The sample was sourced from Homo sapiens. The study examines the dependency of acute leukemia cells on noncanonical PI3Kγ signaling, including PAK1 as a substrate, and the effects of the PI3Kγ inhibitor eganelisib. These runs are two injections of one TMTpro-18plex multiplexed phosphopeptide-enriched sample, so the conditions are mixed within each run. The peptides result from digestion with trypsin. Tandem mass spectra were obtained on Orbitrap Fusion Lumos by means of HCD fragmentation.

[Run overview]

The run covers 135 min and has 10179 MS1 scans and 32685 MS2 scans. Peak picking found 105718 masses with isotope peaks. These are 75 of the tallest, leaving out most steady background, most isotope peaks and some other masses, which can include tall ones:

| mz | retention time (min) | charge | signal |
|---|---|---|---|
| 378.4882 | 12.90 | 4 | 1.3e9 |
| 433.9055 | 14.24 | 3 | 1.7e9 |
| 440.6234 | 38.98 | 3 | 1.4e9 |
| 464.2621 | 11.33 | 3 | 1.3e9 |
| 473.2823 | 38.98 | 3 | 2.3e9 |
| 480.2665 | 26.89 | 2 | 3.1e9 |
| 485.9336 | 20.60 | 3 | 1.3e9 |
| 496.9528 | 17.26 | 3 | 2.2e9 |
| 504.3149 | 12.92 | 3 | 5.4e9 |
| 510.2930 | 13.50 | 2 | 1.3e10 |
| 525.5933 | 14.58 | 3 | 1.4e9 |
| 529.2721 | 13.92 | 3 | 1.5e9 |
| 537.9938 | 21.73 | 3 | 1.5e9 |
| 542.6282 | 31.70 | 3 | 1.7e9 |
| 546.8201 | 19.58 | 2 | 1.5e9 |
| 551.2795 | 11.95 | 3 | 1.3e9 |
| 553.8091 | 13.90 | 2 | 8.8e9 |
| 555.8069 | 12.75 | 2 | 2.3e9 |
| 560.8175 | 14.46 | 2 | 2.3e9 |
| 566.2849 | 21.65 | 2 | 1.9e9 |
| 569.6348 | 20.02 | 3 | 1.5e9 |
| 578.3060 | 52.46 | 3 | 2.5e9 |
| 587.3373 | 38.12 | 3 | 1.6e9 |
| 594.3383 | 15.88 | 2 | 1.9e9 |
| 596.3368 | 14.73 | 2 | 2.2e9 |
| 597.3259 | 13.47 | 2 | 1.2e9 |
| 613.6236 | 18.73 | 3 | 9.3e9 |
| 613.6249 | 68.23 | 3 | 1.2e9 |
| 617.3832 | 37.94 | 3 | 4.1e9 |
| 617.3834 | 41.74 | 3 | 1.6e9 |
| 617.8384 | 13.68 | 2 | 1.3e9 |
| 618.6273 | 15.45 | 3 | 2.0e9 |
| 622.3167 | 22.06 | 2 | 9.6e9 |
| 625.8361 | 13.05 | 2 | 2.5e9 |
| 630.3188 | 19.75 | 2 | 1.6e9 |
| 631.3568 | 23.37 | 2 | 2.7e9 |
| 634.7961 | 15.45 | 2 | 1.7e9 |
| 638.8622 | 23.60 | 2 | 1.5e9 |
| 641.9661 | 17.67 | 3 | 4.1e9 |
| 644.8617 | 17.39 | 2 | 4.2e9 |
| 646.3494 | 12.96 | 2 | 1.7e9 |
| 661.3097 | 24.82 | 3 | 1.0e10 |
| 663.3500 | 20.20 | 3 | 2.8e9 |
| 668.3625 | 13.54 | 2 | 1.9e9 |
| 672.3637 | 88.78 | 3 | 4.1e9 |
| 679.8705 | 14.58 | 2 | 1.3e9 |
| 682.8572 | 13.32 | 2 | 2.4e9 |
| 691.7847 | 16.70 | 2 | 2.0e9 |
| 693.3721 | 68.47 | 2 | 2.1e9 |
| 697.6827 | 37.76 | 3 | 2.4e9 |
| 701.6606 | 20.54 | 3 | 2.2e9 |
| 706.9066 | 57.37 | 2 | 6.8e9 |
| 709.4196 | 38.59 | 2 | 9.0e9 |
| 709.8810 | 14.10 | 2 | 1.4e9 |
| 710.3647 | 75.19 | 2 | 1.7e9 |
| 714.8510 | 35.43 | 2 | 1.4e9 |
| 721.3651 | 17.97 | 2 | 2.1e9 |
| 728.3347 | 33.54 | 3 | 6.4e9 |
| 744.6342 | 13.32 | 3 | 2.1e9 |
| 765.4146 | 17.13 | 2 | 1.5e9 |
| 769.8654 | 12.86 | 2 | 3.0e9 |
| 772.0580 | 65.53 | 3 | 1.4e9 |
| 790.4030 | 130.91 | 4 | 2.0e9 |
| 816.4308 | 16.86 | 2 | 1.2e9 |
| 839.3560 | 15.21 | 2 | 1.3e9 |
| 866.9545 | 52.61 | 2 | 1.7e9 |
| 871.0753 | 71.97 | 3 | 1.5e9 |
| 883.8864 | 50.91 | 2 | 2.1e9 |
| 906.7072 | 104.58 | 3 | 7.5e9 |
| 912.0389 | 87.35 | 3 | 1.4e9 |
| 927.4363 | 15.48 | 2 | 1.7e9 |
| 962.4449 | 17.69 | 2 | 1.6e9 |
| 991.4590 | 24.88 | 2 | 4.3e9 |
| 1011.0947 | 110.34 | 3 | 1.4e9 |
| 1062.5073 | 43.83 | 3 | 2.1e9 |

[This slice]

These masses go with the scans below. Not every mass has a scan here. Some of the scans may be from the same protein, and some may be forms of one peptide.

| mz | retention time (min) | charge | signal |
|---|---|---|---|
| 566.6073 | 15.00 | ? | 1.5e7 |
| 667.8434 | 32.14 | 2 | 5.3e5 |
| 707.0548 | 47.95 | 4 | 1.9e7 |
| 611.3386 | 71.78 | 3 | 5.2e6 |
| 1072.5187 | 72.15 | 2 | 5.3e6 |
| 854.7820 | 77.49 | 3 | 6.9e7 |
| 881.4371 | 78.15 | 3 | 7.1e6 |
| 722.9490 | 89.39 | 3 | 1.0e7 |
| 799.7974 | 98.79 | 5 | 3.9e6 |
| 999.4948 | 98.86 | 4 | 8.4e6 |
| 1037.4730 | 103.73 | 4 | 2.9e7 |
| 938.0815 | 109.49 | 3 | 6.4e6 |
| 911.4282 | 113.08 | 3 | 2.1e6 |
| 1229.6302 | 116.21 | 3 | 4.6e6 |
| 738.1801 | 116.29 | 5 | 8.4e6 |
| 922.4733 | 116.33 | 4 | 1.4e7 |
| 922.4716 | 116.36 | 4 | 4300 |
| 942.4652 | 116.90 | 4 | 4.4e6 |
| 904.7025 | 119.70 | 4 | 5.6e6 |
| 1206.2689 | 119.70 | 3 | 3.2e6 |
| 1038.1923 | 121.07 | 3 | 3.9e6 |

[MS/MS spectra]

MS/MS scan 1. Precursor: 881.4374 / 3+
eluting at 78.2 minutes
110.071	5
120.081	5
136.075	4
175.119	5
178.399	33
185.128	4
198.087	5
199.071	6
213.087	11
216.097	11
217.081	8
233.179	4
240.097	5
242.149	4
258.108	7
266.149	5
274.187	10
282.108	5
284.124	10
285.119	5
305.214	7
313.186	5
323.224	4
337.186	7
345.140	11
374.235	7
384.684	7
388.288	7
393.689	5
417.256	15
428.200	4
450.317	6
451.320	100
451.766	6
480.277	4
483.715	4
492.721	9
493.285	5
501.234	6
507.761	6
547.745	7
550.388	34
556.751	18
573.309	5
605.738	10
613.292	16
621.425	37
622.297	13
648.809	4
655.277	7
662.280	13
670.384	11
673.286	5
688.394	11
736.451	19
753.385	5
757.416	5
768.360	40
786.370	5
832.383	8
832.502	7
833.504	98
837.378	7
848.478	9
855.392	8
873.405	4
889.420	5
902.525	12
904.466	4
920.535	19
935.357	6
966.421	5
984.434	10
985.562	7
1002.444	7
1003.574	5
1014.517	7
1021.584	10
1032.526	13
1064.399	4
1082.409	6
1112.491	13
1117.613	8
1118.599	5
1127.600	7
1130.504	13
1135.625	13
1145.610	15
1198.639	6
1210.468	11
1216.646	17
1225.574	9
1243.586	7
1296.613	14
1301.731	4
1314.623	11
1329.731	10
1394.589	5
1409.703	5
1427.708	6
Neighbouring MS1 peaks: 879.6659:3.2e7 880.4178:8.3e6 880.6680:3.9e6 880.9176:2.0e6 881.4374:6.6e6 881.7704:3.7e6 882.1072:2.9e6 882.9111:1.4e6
Match: [+304.2071]-S[+79.9663]NSLS[+79.9663]EQLAINTSPDAVK[+304.2071] - toss-up; or [+304.2071]-S[+79.9663]NS[+79.9663]LSEQLAINTSPDAVK[+304.2071] - toss-up
The doubt is over which residue is modified.
Protein: FK506-binding protein 15 (FKBP15, Q5T1M5)
Identified fragments, taking the likeliest candidate: 451.320 y1, 550.388 y2, 621.425 y3, 736.451 y4, 833.504 y5, 417.256 y5++, 920.535 y6, 1021.584 y7, 1135.625 y8, 673.286 b3, 786.370 b4, 1082.409 b6, 1210.468 b7, 1394.589 b9, 902.525 y6-H2O, 451.766 y6-H2O++, 1003.574 y7-H2O, 1117.613 y8-H2O, 1118.599 y8-NH3, 1301.731 y10-H2O, 655.277 b3-H2O, 688.394 b4-H3PO4, 768.360 b4-H2O, 855.392 b5-H3PO4, 935.357 b5-H2O, 984.434 b6-H3PO4, 1064.399 b6-H2O, 1112.491 b7-H3PO4, 1225.574 b8-H3PO4, 1296.613 b9-H3PO4, 1409.703 b10-H3PO4, 185.128 int(LA), 198.087 int(NT-H2O), 213.087 int(PD), 216.097 int(NT), 240.097 int(EQ-H2O), 242.149 int(QL), 258.108 int(EQ), 284.124 int(PDA), 313.186 int(QLA), 305.214 cleaved tag

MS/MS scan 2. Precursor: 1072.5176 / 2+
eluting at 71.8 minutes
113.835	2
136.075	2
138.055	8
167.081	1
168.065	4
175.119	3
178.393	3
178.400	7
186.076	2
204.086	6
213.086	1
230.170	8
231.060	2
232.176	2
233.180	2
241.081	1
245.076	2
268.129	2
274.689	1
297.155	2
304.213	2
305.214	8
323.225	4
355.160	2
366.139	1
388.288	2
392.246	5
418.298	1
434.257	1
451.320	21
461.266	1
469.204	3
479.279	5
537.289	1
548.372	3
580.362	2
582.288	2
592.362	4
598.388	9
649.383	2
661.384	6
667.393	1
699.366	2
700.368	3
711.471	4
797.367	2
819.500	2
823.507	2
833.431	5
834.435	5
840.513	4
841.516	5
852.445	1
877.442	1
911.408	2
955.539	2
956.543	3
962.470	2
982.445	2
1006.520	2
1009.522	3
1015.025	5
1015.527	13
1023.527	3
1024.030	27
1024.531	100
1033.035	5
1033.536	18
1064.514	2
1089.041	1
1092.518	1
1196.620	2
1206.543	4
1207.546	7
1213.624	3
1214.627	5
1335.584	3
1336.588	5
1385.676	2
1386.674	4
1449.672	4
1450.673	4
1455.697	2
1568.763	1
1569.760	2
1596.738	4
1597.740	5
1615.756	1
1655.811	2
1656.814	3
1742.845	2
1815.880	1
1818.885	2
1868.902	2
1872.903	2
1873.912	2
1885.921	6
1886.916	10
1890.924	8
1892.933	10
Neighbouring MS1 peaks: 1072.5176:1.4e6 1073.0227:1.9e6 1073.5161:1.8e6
Match: [+304.2071]-SSLS[+79.9663]GDEEDELFK[+304.2071] - near certain
Protein: FK506-binding protein 15 (FKBP15, Q5T1M5)
Identified fragments: 451.320 y1, 598.388 y2, 711.471 y3, 840.513 y4, 955.539 y5, 1213.624 y7, 1385.676 y9, 392.246 b1, 479.279 b2, 592.362 b3, 461.266 b2-H2O, 661.384 b4-H3PO4, 833.431 b6-H3PO4, 962.470 b7-H3PO4, 1206.543 b9-H3PO4, 1335.584 b10-H3PO4, 1023.527 prec-H3PO4++, 305.214 cleaved tag

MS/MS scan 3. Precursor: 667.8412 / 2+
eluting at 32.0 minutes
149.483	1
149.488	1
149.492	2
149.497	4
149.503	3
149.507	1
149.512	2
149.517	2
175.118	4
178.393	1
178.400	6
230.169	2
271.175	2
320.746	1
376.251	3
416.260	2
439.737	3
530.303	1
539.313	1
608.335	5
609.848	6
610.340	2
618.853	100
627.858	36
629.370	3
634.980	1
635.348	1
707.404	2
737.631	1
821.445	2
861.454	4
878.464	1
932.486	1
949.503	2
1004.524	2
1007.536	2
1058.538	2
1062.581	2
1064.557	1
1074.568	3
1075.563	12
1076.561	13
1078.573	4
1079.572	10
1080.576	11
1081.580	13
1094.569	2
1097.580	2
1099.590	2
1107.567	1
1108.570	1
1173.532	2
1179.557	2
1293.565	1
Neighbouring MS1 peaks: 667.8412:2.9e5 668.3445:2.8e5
Match: [+304.2071]-AYS[+79.9663]VNGALR - near certain
Protein: Bromodomain and WD repeat-containing protein 3 (BRWD3, Q6RI45)
Identified fragments: 175.118 y1, 416.260 y4, 530.303 y5, 629.370 y6, 376.251 b1, 539.313 b2, 271.175 y2-NH3, 861.454 y8-H3PO4, 608.335 b3-H3PO4, 707.404 b4-H3PO4, 821.445 b5-H3PO4, 878.464 b6-H3PO4, 949.503 b7-H3PO4, 1062.581 b8-H3PO4, 618.853 prec-H3PO4++

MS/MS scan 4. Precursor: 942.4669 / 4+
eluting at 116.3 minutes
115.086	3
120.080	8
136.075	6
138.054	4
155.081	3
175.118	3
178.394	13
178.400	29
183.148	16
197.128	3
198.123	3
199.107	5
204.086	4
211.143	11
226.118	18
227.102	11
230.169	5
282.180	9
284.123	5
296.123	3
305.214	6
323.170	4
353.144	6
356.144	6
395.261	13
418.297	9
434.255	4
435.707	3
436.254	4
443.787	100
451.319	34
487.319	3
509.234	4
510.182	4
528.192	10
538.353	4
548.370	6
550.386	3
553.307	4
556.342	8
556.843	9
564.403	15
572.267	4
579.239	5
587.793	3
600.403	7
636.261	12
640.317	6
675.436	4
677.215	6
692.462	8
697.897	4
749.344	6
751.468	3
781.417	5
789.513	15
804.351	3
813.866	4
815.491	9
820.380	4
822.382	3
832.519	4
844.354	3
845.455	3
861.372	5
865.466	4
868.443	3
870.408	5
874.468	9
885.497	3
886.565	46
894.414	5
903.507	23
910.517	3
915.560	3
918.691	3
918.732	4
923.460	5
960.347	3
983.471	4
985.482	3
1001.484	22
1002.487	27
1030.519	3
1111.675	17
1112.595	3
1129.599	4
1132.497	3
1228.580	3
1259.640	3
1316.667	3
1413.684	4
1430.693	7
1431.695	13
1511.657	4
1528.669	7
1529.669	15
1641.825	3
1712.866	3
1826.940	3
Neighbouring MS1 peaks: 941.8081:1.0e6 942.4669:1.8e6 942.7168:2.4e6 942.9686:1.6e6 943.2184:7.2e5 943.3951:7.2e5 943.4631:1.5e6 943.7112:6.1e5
Match: [+304.2071]-LS[+79.9663]LTSDPEEGDPLALGPES[+79.9663]PGEPQPPQLK[+304.2071] - very likely
Protein: FK506-binding protein 15 (FKBP15, Q5T1M5)
Identified fragments: 451.319 y1, 564.403 y2, 692.462 y3, 789.513 y4, 395.261 y4++, 886.565 y5, 443.787 y5++, 1111.675 y7, 556.342 y7++, 697.897 y10++, 418.297 b1, 1001.484 b6, 1528.669 b11, 675.436 y3-NH3, 845.455 y13-H3PO4++, 487.319 b2-H3PO4, 600.403 b3-H3PO4, 781.417 b4-H2O, 868.443 b5-H2O, 903.507 b6-H3PO4, 983.471 b6-H2O, 1129.599 b8-H3PO4, 1430.693 b11-H3PO4, 155.081 int(GP), 183.148 int(PL-CO), 198.123 int(PQ-CO), 199.107 int(PE-CO), 211.143 int(PL), 226.118 int(PQ), 227.102 int(PE), 282.180 int(PLA), 284.123 int(GPE), 323.170 int(PQP), 356.144 int(PEE), 436.254 int(PPQL), 509.234 int(PGEPQ), 528.192 int(PEEGD), 677.215 int(PES[+79.9663]PGE), 305.214 cleaved tag, 556.843 y7++ isotope, 1002.487 b6 isotope

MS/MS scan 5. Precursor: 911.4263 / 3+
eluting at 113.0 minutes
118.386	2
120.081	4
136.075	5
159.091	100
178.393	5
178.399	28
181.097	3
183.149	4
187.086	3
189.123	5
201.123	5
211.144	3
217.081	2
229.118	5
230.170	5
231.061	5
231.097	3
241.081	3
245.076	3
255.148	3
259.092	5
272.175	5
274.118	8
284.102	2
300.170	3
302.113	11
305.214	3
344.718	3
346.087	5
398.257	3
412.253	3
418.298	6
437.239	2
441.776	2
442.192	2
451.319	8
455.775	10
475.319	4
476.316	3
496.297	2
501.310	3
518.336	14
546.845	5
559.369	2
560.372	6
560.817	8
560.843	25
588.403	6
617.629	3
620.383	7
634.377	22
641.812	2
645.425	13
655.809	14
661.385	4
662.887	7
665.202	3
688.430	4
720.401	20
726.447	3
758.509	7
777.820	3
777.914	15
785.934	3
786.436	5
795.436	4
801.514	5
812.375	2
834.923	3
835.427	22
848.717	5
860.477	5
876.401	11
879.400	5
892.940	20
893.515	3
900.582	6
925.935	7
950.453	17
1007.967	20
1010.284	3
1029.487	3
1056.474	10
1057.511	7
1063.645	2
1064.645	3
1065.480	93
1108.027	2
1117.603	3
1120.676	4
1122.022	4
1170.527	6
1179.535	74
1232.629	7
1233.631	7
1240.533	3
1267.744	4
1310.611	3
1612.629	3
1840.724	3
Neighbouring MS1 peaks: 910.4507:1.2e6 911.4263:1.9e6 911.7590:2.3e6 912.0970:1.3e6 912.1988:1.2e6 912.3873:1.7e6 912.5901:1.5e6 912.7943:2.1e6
Match: [+304.2071]-GRPPPTPLFGDDDDDDDIDWLG - near certain
Protein: FK506-binding protein 15 (FKBP15, Q5T1M5)
Identified fragments: 189.123 y2, 518.336 b2, 455.775 b6++, 1120.676 b8, 560.843 b8++, 1267.744 b9, 634.377 b9++, 662.887 b10++, 720.401 b11++, 777.914 b12++, 835.427 b13++, 892.940 b14++, 950.453 b15++, 1007.967 b16++, 1065.480 b17++, 1122.022 b18++, 1179.535 b19++, 501.310 b2-NH3, 893.515 b6-NH3, 1056.474 b17-H2O++, 1170.527 b19-H2O++, 183.149 int(PL-CO), 201.123 int(DI-CO), 211.144 int(PL), 229.118 int(DI), 231.061 int(DD), 272.175 int(WL-CO), 274.118 int(DW-CO), 300.170 int(WL), 302.113 int(DW), 346.087 int(DDD), 120.081 immonium F, 159.091 immonium W, 305.214 cleaved tag

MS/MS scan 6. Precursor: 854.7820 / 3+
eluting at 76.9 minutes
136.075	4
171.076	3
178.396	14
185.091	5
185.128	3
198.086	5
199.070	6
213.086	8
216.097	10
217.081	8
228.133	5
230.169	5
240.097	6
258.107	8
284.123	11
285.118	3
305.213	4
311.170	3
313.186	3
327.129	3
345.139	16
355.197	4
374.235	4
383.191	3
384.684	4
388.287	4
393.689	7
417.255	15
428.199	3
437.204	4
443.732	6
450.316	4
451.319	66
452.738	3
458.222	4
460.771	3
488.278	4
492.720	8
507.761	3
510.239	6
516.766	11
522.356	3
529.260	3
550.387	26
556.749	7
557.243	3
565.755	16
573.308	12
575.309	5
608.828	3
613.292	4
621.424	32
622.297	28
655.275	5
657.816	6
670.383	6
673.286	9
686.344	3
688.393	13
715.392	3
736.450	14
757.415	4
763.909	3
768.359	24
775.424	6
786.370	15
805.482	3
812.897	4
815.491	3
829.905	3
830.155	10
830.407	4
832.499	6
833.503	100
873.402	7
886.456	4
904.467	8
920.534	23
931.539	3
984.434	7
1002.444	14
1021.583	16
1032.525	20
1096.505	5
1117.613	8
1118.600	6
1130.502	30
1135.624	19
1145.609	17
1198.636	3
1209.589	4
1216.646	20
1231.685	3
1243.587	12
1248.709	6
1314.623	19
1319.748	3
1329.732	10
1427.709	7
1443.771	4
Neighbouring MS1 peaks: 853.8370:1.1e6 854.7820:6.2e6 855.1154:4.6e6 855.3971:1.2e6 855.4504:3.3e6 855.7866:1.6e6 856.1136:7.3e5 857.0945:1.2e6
Match: [+304.2071]-S[+79.9663]NSLSEQLAINTSPDAVK[+304.2071] - near certain
Protein: FK506-binding protein 15 (FKBP15, Q5T1M5)
Identified fragments: 451.319 y1, 550.387 y2, 621.424 y3, 736.450 y4, 833.503 y5, 417.255 y5++, 920.534 y6, 460.771 y6++, 1021.583 y7, 1135.624 y8, 1248.709 y9, 1319.748 y10, 673.286 b3, 786.370 b4, 873.402 b5, 1002.444 b6, 1130.502 b7, 1243.587 b8, 1314.623 b9, 1427.709 b10, 815.491 y5-H2O, 1117.613 y8-H2O, 1118.600 y8-NH3, 1231.685 y9-NH3, 488.278 b2-H3PO4, 575.309 b3-H3PO4, 655.275 b3-H2O, 688.393 b4-H3PO4, 768.359 b4-H2O, 775.424 b5-H3PO4, 904.467 b6-H3PO4, 984.434 b6-H2O, 1032.525 b7-H3PO4, 1145.609 b8-H3PO4, 1216.646 b9-H3PO4, 1329.732 b10-H3PO4, 1443.771 b11-H3PO4, 185.091 int(SP), 185.128 int(LA), 198.086 int(NT-H2O), 199.070 int(SE-H2O), 213.086 int(PD), 216.097 int(NT), 217.081 int(SE), 228.133 int(IN), 240.097 int(EQ-H2O), 258.107 int(EQ), 284.123 int(PDA), 313.186 int(QLA), 327.129 int(SEQ-H2O), 345.139 int(SEQ), 383.191 int(PDAV), 458.222 int(LSEQ), 305.213 cleaved tag

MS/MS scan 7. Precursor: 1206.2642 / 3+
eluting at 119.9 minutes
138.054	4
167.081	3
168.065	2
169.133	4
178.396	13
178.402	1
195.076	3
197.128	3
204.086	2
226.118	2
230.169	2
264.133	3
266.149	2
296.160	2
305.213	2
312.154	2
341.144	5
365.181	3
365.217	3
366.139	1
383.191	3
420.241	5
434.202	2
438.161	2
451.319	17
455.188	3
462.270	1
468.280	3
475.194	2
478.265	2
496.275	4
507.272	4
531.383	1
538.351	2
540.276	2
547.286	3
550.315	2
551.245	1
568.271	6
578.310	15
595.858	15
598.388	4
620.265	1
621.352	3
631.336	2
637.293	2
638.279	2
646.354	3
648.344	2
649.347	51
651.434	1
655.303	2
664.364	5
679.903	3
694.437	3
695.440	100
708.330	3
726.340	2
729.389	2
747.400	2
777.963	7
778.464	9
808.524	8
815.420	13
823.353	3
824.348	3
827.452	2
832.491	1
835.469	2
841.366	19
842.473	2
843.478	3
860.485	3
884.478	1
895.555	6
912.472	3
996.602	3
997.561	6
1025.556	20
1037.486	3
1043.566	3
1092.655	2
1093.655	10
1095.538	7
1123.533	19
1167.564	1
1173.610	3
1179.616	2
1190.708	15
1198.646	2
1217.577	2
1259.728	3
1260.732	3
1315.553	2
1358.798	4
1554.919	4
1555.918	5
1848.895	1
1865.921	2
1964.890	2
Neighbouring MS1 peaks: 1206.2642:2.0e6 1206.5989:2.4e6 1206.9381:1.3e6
Match: [+304.2071]-DSAAPS[+79.9663]PIPGADN[+0.9840]LSADPVVS[+79.9663]PPTSIPFK[+304.2071] - toss-up; or [+304.2071]-DSAAPS[+79.9663]PIPGADNLSADPVVS[+79.9663]PPTSIPFK[+304.2071] at M+1 - toss-up
Either deamidation, or the instrument picked a heavier isotope.
Protein: FK506-binding protein 15 (FKBP15, Q5T1M5)
Identified fragments, taking the likeliest candidate: 451.319 y1, 598.388 y2, 695.440 y3, 808.524 y4, 895.555 y5, 996.602 y6, 1093.655 y7, 1190.708 y8, 595.858 y8++, 420.241 b1, 507.272 b2, 578.310 b3, 649.347 b4, 1123.533 b8, 1964.890 b17, 1259.728 y9-H3PO4, 1358.798 y10-H3PO4, 679.903 y10-H3PO4++, 1554.919 y12-H3PO4, 777.963 y12-H3PO4++, 835.469 y13-H3PO4++, 1198.646 y21-H3PO4++, 631.336 b4-H2O, 815.420 b6-H3PO4, 912.472 b7-H3PO4, 1025.556 b8-H3PO4, 550.315 a3, 621.352 a4, 1095.538 a8, 1173.610 prec-H3PO4+++, 169.133 int(PV-CO), 197.128 int(PV), 226.118 int(PGA), 296.160 int(PPT), 312.154 int(DPV), 341.144 int(PGAD), 365.217 int(PIPG), 383.191 int(ADPV), 475.194 int(PS[+79.9663]PI), 496.275 int(PPTSI), 305.213 cleaved tag, 778.464 y12-H3PO4++ isotope, 1260.732 y9-H3PO4 isotope, 1555.918 y12-H3PO4 isotope

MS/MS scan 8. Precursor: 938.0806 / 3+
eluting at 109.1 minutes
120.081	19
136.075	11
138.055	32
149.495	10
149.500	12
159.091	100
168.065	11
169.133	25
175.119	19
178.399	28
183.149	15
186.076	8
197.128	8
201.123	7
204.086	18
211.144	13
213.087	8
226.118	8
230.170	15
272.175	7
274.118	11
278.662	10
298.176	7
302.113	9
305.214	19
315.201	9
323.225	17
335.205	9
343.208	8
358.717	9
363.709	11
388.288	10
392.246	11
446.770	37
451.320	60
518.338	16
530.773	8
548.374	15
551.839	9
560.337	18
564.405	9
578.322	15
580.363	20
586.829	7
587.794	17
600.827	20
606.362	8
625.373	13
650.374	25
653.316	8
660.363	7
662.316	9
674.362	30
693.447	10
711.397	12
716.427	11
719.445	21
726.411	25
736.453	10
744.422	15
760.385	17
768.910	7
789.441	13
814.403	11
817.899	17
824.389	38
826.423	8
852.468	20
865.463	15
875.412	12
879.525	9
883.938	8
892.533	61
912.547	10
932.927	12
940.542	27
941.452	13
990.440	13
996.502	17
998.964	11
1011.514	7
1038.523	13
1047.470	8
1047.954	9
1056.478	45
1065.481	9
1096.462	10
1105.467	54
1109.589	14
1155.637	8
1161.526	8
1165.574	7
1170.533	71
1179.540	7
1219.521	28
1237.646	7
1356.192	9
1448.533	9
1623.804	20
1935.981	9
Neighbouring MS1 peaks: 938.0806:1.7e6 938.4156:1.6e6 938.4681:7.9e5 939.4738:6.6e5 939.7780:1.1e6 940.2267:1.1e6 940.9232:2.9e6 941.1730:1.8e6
Compared with scan 5, the neutral mass is about 79.96 Da heavier. The peaks in common include that scan's b2. Moved by the same mass, divided by the ion's charge: that scan's b8++ to 600.827, b9++ to 674.362, b11++ to 760.385, b12++ to 817.899, b13++ to 875.412.
Match: [+304.2071]-GRPPPT[+79.9663]PLFGDDDDDDDIDWLG - near certain
Protein: FK506-binding protein 15 (FKBP15, Q5T1M5)
Identified fragments: 518.338 b2, 600.827 b8++, 674.362 b9++, 760.385 b11++, 817.899 b12++, 875.412 b13++, 932.927 b14++, 990.440 b15++, 1047.954 b16++, 1105.467 b17++, 1219.521 b19++, 892.533 b6-H3PO4, 446.770 b6-H3PO4++, 551.839 b8-H3PO4++, 625.373 b9-H3PO4++, 711.397 b11-H3PO4++, 768.910 b12-H3PO4++, 826.423 b13-H3PO4++, 883.938 b14-H3PO4++, 941.452 b15-H3PO4++, 998.964 b16-H3PO4++, 1056.478 b17-H3PO4++, 1096.462 b17-H2O++, 1170.533 b19-H3PO4++, 120.081 immonium F, 159.091 immonium W, 305.214 cleaved tag

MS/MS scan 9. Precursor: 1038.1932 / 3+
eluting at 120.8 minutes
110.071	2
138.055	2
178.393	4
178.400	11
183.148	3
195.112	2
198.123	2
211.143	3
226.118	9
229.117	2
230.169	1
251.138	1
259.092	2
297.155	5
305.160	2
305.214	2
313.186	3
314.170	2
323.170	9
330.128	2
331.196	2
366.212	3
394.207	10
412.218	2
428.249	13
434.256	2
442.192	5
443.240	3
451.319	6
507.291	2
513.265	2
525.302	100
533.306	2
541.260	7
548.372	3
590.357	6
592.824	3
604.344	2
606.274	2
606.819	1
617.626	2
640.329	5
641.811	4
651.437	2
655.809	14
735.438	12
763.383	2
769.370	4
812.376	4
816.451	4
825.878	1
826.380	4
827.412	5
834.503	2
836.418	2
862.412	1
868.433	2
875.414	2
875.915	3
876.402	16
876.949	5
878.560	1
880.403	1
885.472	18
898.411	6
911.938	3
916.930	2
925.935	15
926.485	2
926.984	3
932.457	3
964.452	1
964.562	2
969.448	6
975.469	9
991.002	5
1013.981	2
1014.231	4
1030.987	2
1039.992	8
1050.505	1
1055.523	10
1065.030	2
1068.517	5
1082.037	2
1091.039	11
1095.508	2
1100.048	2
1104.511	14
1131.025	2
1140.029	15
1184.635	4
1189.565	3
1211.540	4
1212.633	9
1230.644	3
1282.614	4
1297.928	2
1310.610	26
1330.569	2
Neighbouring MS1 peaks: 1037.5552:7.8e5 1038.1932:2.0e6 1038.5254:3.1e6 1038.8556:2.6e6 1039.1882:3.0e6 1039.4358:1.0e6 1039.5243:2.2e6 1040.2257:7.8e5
Match: [+304.2071]-ERPES[+79.9663]PMVPSEQVVEEAVPLPPQAL - near certain
Protein: FK506-binding protein 15 (FKBP15, Q5T1M5)
Identified fragments: 331.196 y3, 428.249 y4, 525.302 y5, 735.438 y7, 834.503 y8, 434.256 b1, 590.357 b2, 816.451 b4, 1211.540 b7, 606.274 b7++, 1310.610 b8, 655.809 b8++, 812.376 b11++, 876.402 b12++, 925.935 b13++, 975.469 b14++, 1039.992 b15++, 1104.511 b16++, 1140.029 b17++, 1189.565 b18++, 313.186 y3-H2O, 314.170 y3-NH3, 885.472 b5-H3PO4, 443.240 b5-H3PO4++, 1212.633 b8-H3PO4, 606.819 b8-H3PO4++, 763.383 b11-H3PO4++, 827.412 b12-H3PO4++, 876.949 b13-H3PO4++, 916.930 b13-H2O++, 926.485 b14-H3PO4++, 991.002 b15-H3PO4++, 1030.987 b15-H2O++, 1055.523 b16-H3PO4++, 1095.508 b16-H2O++, 1091.039 b17-H3PO4++, 1131.025 b17-H2O++, 1282.614 a8, 183.148 int(PL-CO), 195.112 int(PP), 198.123 int(PQ-CO), 211.143 int(PL), 226.118 int(PQ), 229.117 int(VE), 259.092 int(EE), 297.155 int(PQA), 323.170 int(PPQ), 330.128 int(EEA), 394.207 int(PPQA), 442.192 int(PSEQ), 533.306 int(PLPPQ), 541.260 int(PSEQV), 604.344 int(PLPPQA), 640.329 int(PSEQVV), 305.214 cleaved tag, 926.984 b14-H3PO4++ isotope

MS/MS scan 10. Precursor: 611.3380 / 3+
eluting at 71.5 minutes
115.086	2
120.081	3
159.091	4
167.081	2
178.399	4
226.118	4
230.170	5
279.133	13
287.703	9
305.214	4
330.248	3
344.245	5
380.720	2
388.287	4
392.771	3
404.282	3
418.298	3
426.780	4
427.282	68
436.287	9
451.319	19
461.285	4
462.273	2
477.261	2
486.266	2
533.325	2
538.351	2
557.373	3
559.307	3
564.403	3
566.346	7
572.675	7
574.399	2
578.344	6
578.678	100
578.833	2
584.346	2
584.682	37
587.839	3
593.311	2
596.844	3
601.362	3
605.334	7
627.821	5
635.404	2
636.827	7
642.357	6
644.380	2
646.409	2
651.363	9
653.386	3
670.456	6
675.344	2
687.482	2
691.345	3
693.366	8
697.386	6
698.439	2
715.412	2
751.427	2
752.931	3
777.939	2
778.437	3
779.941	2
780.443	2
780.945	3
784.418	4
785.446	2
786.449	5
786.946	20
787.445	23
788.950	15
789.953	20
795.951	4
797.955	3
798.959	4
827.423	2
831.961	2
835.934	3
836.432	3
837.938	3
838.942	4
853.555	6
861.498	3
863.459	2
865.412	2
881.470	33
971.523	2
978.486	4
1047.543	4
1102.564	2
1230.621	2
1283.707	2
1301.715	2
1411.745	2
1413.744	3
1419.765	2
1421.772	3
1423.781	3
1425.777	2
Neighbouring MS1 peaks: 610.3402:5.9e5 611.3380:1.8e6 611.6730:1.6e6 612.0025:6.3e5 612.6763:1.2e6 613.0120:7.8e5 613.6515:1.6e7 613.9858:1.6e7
Match: [+304.2071]-LRLPS[+79.9663]PSMDK[+304.2071] - near certain
Protein: E3 ubiquitin-protein ligase TRIM36 (TRIM36, Q9NQ86)
Identified fragments: 451.319 y1, 566.346 y2, 697.386 y3, 784.418 y4, 881.470 y5, 418.298 b1, 574.399 b2, 287.703 b2++, 687.482 b3, 344.245 b3++, 392.771 b4++, 691.345 b9++, 863.459 y5-H2O, 1047.543 y7-H3PO4, 557.373 b2-NH3, 670.456 b3-NH3, 853.555 b5-H3PO4, 427.282 b5-H3PO4++, 559.307 b7-H2O++, 1283.707 b9-H3PO4, 642.357 b9-H3PO4++, 578.678 prec-H3PO4+++, 605.334 prec-H2O+++, 305.214 cleaved tag

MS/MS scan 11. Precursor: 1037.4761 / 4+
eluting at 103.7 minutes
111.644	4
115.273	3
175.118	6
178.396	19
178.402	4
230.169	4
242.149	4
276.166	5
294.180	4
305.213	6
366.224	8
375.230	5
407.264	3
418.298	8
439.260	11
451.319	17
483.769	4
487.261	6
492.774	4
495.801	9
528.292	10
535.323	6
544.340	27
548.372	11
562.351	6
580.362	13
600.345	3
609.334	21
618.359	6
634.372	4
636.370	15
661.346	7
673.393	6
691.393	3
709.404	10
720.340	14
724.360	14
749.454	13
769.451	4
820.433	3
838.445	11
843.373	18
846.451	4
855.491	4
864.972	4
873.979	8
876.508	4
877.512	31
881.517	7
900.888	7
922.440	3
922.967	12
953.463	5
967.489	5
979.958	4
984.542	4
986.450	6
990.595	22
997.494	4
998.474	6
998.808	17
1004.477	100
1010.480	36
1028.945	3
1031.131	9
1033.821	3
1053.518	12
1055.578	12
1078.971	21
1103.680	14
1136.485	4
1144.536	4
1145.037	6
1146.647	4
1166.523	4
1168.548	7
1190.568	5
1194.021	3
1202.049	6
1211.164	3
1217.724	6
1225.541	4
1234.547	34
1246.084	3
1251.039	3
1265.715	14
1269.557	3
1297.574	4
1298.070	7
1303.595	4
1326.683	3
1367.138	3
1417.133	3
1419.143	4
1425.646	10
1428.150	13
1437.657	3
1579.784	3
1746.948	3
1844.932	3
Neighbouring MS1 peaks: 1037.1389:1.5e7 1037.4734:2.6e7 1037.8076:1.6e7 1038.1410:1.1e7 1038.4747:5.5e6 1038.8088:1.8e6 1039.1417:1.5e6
Match: [+304.2071]-MVTLQLLNQQEQEK[+304.2071]EES[+79.9663]S[+79.9663]S[+79.9663]EEEEEK[+304.2071] - very likely
Protein: FK506-binding protein 15 (FKBP15, Q5T1M5)
Identified fragments: 451.319 y1, 580.362 y2, 709.404 y3, 838.445 y4, 967.489 y5, 535.323 b2, 636.370 b3, 749.454 b4, 877.512 b5, 990.595 b6, 1103.680 b7, 1217.724 b8, 1146.647 b14++, 1211.164 b15++, 562.351 y2-H2O, 691.393 y3-H2O, 820.433 y4-H2O, 618.359 b3-H2O, 305.213 cleaved tag

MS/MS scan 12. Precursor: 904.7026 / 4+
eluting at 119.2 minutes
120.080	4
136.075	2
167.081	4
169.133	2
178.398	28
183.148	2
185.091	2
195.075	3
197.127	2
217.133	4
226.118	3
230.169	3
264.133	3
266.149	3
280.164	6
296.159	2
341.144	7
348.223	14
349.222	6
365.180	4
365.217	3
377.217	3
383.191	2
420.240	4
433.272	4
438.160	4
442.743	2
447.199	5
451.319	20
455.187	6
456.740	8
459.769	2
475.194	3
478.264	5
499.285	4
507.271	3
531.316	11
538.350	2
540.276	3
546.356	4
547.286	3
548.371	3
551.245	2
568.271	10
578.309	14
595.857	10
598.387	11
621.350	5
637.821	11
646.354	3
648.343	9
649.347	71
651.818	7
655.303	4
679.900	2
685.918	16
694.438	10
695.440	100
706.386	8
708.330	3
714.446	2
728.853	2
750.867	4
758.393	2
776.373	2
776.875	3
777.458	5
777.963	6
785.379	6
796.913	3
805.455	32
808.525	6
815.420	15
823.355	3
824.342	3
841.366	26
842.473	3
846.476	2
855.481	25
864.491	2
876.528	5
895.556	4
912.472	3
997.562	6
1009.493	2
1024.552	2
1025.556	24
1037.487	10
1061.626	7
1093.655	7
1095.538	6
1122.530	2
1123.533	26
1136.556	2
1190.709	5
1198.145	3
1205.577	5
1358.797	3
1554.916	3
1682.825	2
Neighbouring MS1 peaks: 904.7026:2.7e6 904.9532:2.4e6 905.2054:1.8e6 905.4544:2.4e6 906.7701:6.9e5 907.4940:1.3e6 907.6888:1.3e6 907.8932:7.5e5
Match: [+304.2071]-DSAAPS[+79.9663]PIPGADNLSADPVVS[+79.9663]PPTSIPFK[+304.2071] - near certain
Protein: FK506-binding protein 15 (FKBP15, Q5T1M5)
Identified fragments: 451.319 y1, 598.387 y2, 695.440 y3, 348.223 y3++, 808.525 y4, 895.556 y5, 1093.655 y7, 1190.709 y8, 595.857 y8++, 420.240 b1, 507.271 b2, 578.309 b3, 649.347 b4, 1123.533 b8, 1358.797 y10-H3PO4, 679.900 y10-H3PO4++, 1554.916 y12-H3PO4, 777.963 y12-H3PO4++, 1198.145 y21-H3PO4++, 815.420 b6-H3PO4, 912.472 b7-H3PO4, 1025.556 b8-H3PO4, 621.350 a4, 1095.538 a8, 169.133 int(PV-CO), 197.127 int(PV), 226.118 int(PGA), 296.159 int(PPT), 341.144 int(PGAD), 365.217 int(PIPG), 383.191 int(ADPV), 455.187 int(PGADN), 475.194 int(PS[+79.9663]PI), 568.271 int(PGADNL), 120.080 immonium F

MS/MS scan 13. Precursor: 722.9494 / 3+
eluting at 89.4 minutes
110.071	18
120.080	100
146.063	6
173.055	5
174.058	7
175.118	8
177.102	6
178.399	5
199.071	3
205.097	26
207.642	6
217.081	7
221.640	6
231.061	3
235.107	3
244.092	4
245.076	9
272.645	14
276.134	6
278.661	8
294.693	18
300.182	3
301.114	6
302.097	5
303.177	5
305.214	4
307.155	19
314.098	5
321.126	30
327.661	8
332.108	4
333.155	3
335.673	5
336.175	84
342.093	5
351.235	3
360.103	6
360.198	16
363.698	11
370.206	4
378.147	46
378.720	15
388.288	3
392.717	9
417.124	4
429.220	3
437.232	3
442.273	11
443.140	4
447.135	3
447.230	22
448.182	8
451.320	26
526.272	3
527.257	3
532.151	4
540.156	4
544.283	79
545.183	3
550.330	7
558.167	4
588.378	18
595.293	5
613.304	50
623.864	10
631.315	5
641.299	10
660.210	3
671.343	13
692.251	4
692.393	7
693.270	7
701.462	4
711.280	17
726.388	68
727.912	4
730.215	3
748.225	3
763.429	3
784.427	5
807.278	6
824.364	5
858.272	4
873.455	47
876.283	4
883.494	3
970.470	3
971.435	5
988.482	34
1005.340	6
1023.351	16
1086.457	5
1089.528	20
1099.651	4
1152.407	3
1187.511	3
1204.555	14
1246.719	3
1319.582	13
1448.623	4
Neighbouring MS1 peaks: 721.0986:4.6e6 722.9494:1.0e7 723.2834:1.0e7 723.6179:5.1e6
Match: [+42.0106]-MFGAGDEDDTDFLS[+79.9663]PSGGAR - near certain
Protein: FK506-binding protein 15 (FKBP15, Q5T1M5)
Identified fragments: 175.118 y1, 303.177 y3, 360.198 y4, 447.230 y5, 544.283 y6, 272.645 y6++, 711.280 y7, 824.364 y8, 971.435 y9, 1086.457 y10, 1187.511 y11, 174.058 b1, 321.126 b2, 378.147 b3, 429.220 y5-H2O, 526.272 y6-H2O, 527.257 y6-NH3, 613.304 y7-H3PO4, 693.270 y7-H2O, 307.155 y7-H3PO4++, 726.388 y8-H3PO4, 363.698 y8-H3PO4++, 873.455 y9-H3PO4, 437.232 y9-H3PO4++, 988.482 y10-H3PO4, 1089.528 y11-H3PO4, 1204.555 y12-H3PO4, 1319.582 y13-H3PO4, 1448.623 y14-H3PO4, 146.063 a1, 173.055 int(GD), 177.102 int(FG-CO), 199.071 int(DT-H2O), 205.097 int(FG), 217.081 int(DT), 231.061 int(DD), 244.092 int(AGD), 245.076 int(DE), 276.134 int(FGA), 301.114 int(GAGD), 302.097 int(GDE), 314.098 int(DDT-H2O), 332.108 int(DDT), 333.155 int(FGAG), 342.093 int(DED-H2O), 360.103 int(DED), 417.124 int(GDED), 447.135 int(DDTD), 120.080 immonium F

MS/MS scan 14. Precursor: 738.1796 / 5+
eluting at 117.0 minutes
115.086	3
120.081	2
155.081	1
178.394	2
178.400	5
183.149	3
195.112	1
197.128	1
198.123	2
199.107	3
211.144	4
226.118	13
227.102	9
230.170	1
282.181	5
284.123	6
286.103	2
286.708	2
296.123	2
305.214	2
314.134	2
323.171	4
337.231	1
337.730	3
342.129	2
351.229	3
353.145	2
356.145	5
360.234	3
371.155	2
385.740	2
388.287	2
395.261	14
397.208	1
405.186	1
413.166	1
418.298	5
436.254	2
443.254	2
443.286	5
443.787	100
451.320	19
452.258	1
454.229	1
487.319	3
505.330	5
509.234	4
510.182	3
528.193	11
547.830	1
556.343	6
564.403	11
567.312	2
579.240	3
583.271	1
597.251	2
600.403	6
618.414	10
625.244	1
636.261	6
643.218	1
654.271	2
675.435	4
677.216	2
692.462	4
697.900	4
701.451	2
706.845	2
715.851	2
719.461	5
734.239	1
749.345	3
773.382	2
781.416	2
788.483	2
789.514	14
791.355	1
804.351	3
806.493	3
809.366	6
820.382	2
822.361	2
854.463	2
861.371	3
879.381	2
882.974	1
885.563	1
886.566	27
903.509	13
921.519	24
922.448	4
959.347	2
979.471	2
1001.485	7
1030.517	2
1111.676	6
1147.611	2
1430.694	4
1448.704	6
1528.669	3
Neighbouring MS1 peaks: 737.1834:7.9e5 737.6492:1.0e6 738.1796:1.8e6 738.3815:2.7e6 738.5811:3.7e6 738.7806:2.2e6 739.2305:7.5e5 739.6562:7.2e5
Against scan 4, this peptide measures about 79.98 Da lighter. The peaks in common include that scan's y3, y4, y4++, y5, y5++, y7, y7++ and y10++. Moved by the same mass: scan 4's b6 to 921.519, b11 to 1448.704.
Match: [+304.2071]-LSLTSDPEEGDPLALGPES[+79.9663]PGEPQPPQLK[+304.2071] - very likely; or [+304.2071]-LSLTS[+79.9663]DPEEGDPLALGPESPGEPQPPQLK[+304.2071] - long shot
The doubt is over which residue is modified.
Protein: FK506-binding protein 15 (FKBP15, Q5T1M5)
Identified fragments, taking the likeliest candidate: 451.320 y1, 564.403 y2, 692.462 y3, 789.514 y4, 395.261 y4++, 886.566 y5, 443.787 y5++, 1111.676 y7, 556.343 y7++, 697.900 y10++, 418.298 b1, 505.330 b2, 618.414 b3, 719.461 b4, 806.493 b5, 921.519 b6, 1147.611 b8, 1448.704 b11, 675.435 y3-NH3, 547.830 y7-NH3++, 487.319 b2-H2O, 600.403 b3-H2O, 701.451 b4-H2O, 788.483 b5-H2O, 903.509 b6-H2O, 1430.694 b11-H2O, 155.081 int(GP), 183.149 int(PL-CO), 195.112 int(PP), 198.123 int(PQ-CO), 199.107 int(PE-CO), 211.144 int(PL), 226.118 int(PQ), 227.102 int(PE), 282.181 int(PLA), 284.123 int(GPE), 323.171 int(PQP), 342.129 int(DPE), 356.145 int(PEE), 397.208 int(DPLA), 413.166 int(PEEG), 436.254 int(PPQL), 509.234 int(PGEPQ), 528.193 int(PEEGD), 625.244 int(PEEGDP), 677.216 int(PES[+79.9663]PGE), 305.214 cleaved tag

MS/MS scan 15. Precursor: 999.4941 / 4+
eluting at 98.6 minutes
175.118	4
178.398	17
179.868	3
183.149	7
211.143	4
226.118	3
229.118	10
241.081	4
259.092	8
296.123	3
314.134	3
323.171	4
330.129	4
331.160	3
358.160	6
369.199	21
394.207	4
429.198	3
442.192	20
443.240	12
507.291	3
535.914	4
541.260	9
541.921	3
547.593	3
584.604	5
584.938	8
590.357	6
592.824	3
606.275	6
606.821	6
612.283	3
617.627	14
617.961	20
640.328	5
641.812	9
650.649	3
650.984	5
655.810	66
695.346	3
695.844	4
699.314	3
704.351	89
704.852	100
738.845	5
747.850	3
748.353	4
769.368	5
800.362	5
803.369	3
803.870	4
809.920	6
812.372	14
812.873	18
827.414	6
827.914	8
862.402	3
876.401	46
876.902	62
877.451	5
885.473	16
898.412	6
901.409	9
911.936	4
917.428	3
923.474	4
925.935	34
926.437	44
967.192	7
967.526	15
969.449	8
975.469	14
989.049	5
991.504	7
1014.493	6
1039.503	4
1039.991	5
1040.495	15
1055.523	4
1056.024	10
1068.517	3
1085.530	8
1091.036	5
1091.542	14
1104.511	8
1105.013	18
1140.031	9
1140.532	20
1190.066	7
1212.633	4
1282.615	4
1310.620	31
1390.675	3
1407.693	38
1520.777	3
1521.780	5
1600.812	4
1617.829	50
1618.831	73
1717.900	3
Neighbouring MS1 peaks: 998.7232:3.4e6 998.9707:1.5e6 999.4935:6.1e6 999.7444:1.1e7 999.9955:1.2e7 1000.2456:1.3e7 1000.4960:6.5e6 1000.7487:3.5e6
Against scan 9, the neutral mass is about 882.39 Da heavier. Shared peaks include scan 9's b8++, b11++, b12++, b13++, b14++, b15++, b16++ and b17++. Moved by the same mass: scan 9's y7 to 1617.829 (y15 here).
Match: [+304.2071]-ERPES[+79.9663]PMVPSEQVVEEAVPLPPQALTTSQDGHR - near certain
Protein: FK506-binding protein 15 (FKBP15, Q5T1M5)
Identified fragments: 175.118 y1, 369.199 y3, 612.283 y5, 699.314 y6, 800.362 y7, 901.409 y8, 1014.493 y9, 1085.530 y10, 1520.777 y14, 1617.829 y15, 590.357 b2, 606.275 b7++, 1310.620 b8, 655.810 b8++, 747.850 b10++, 812.372 b11++, 876.401 b12++, 925.935 b13++, 975.469 b14++, 1039.991 b15++, 1104.511 b16++, 1140.031 b17++, 1390.675 y13-NH3, 695.346 y13-H2O++, 695.844 y13-NH3++, 1600.812 y15-NH3, 885.473 b5-H3PO4, 443.240 b5-H3PO4++, 1212.633 b8-H3PO4, 606.821 b8-H3PO4++, 738.845 b10-H2O++, 803.369 b11-H2O++, 827.414 b12-H3PO4++, 917.428 b13-NH3++, 1055.523 b16-H3PO4++, 1091.036 b17-H3PO4++, 1282.615 a8, 183.149 int(PL-CO), 211.143 int(PL), 226.118 int(PQ), 229.118 int(VE), 241.081 int(EE-H2O), 259.092 int(EE), 296.123 int(PSE-H2O), 314.134 int(PSE), 323.171 int(PPQ), 330.129 int(EEA), 358.160 int(VEE), 394.207 int(PPQA), 429.198 int(VEEA), 442.192 int(PSEQ), 507.291 int(PPQAL), 541.260 int(PSEQV), 640.328 int(PSEQVV), 748.353 b10++ isotope, 803.870 b11-H2O++ isotope, 812.873 b11++ isotope, 827.914 b12-H3PO4++ isotope, 876.902 b12++ isotope, 926.437 b13++ isotope, 1056.024 b16-H3PO4++ isotope, 1105.013 b16++ isotope, 1140.532 b17++ isotope, 1521.780 y14 isotope, 1618.831 y15 isotope

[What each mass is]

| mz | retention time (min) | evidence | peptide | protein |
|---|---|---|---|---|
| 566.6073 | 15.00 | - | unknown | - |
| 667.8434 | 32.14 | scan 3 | [+304.2071]-AYS[+79.9663]VNGALR | BRWD3 |
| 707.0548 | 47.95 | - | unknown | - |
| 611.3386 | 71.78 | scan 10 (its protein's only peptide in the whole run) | [+304.2071]-LRLPS[+79.9663]PSMDK[+304.2071] | TRIM36 (rests on one peptide) |
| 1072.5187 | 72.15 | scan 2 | [+304.2071]-SSLS[+79.9663]GDEEDELFK[+304.2071] | FKBP15 |
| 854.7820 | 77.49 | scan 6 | [+304.2071]-S[+79.9663]NSLSEQLAINTSPDAVK[+304.2071] | FKBP15 |
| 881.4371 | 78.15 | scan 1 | [+304.2071]-S[+79.9663]NSLS[+79.9663]EQLAINTSPDAVK[+304.2071] (site uncertain) | FKBP15 |
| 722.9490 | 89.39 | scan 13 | [+42.0106]-MFGAGDEDDTDFLS[+79.9663]PSGGAR | FKBP15 |
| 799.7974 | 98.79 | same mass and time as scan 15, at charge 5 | [+304.2071]-ERPES[+79.9663]PMVPSEQVVEEAVPLPPQALTTSQDGHR | FKBP15 |
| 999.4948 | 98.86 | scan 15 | [+304.2071]-ERPES[+79.9663]PMVPSEQVVEEAVPLPPQALTTSQDGHR | FKBP15 |
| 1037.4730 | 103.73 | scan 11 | [+304.2071]-MVTLQLLNQQEQEK[+304.2071]EES[+79.9663]S[+79.9663]S[+79.9663]EEEEEK[+304.2071] | FKBP15 |
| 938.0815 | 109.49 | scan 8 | [+304.2071]-GRPPPT[+79.9663]PLFGDDDDDDDIDWLG | FKBP15 |
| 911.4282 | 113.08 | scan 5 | [+304.2071]-GRPPPTPLFGDDDDDDDIDWLG | FKBP15 |
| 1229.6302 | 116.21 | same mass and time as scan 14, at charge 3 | [+304.2071]-LSLTSDPEEGDPLALGPES[+79.9663]PGEPQPPQLK[+304.2071] (site uncertain) | FKBP15 |
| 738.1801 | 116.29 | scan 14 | [+304.2071]-LSLTSDPEEGDPLALGPES[+79.9663]PGEPQPPQLK[+304.2071] (site uncertain) | FKBP15 |
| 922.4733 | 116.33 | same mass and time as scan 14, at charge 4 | [+304.2071]-LSLTSDPEEGDPLALGPES[+79.9663]PGEPQPPQLK[+304.2071] (site uncertain) | FKBP15 |
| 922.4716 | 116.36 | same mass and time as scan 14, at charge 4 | [+304.2071]-LSLTSDPEEGDPLALGPES[+79.9663]PGEPQPPQLK[+304.2071] (site uncertain) | FKBP15 |
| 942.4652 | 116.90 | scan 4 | [+304.2071]-LS[+79.9663]LTSDPEEGDPLALGPES[+79.9663]PGEPQPPQLK[+304.2071] | FKBP15 |
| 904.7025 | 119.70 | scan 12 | [+304.2071]-DSAAPS[+79.9663]PIPGADNLSADPVVS[+79.9663]PPTSIPFK[+304.2071] | FKBP15 |
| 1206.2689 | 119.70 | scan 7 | [+304.2071]-DSAAPS[+79.9663]PIPGADN[+0.9840]LSADPVVS[+79.9663]PPTSIPFK[+304.2071] (uncertain) | FKBP15 |
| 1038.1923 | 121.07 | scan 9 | [+304.2071]-ERPES[+79.9663]PMVPSEQVVEEAVPLPPQAL | FKBP15 |

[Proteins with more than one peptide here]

- Scans 1, 2, 4, 5, 6, 7, 8, 9, 11, 12, 13, 14 and 15: 9 peptides of FK506-binding protein 15 (FKBP15, Q5T1M5). These scans cover residues 1-20, 306-334, 344-361, 923-947, 975-1007, 1096-1124, 1161-1173 and 1198-1219 of its 1219 residues.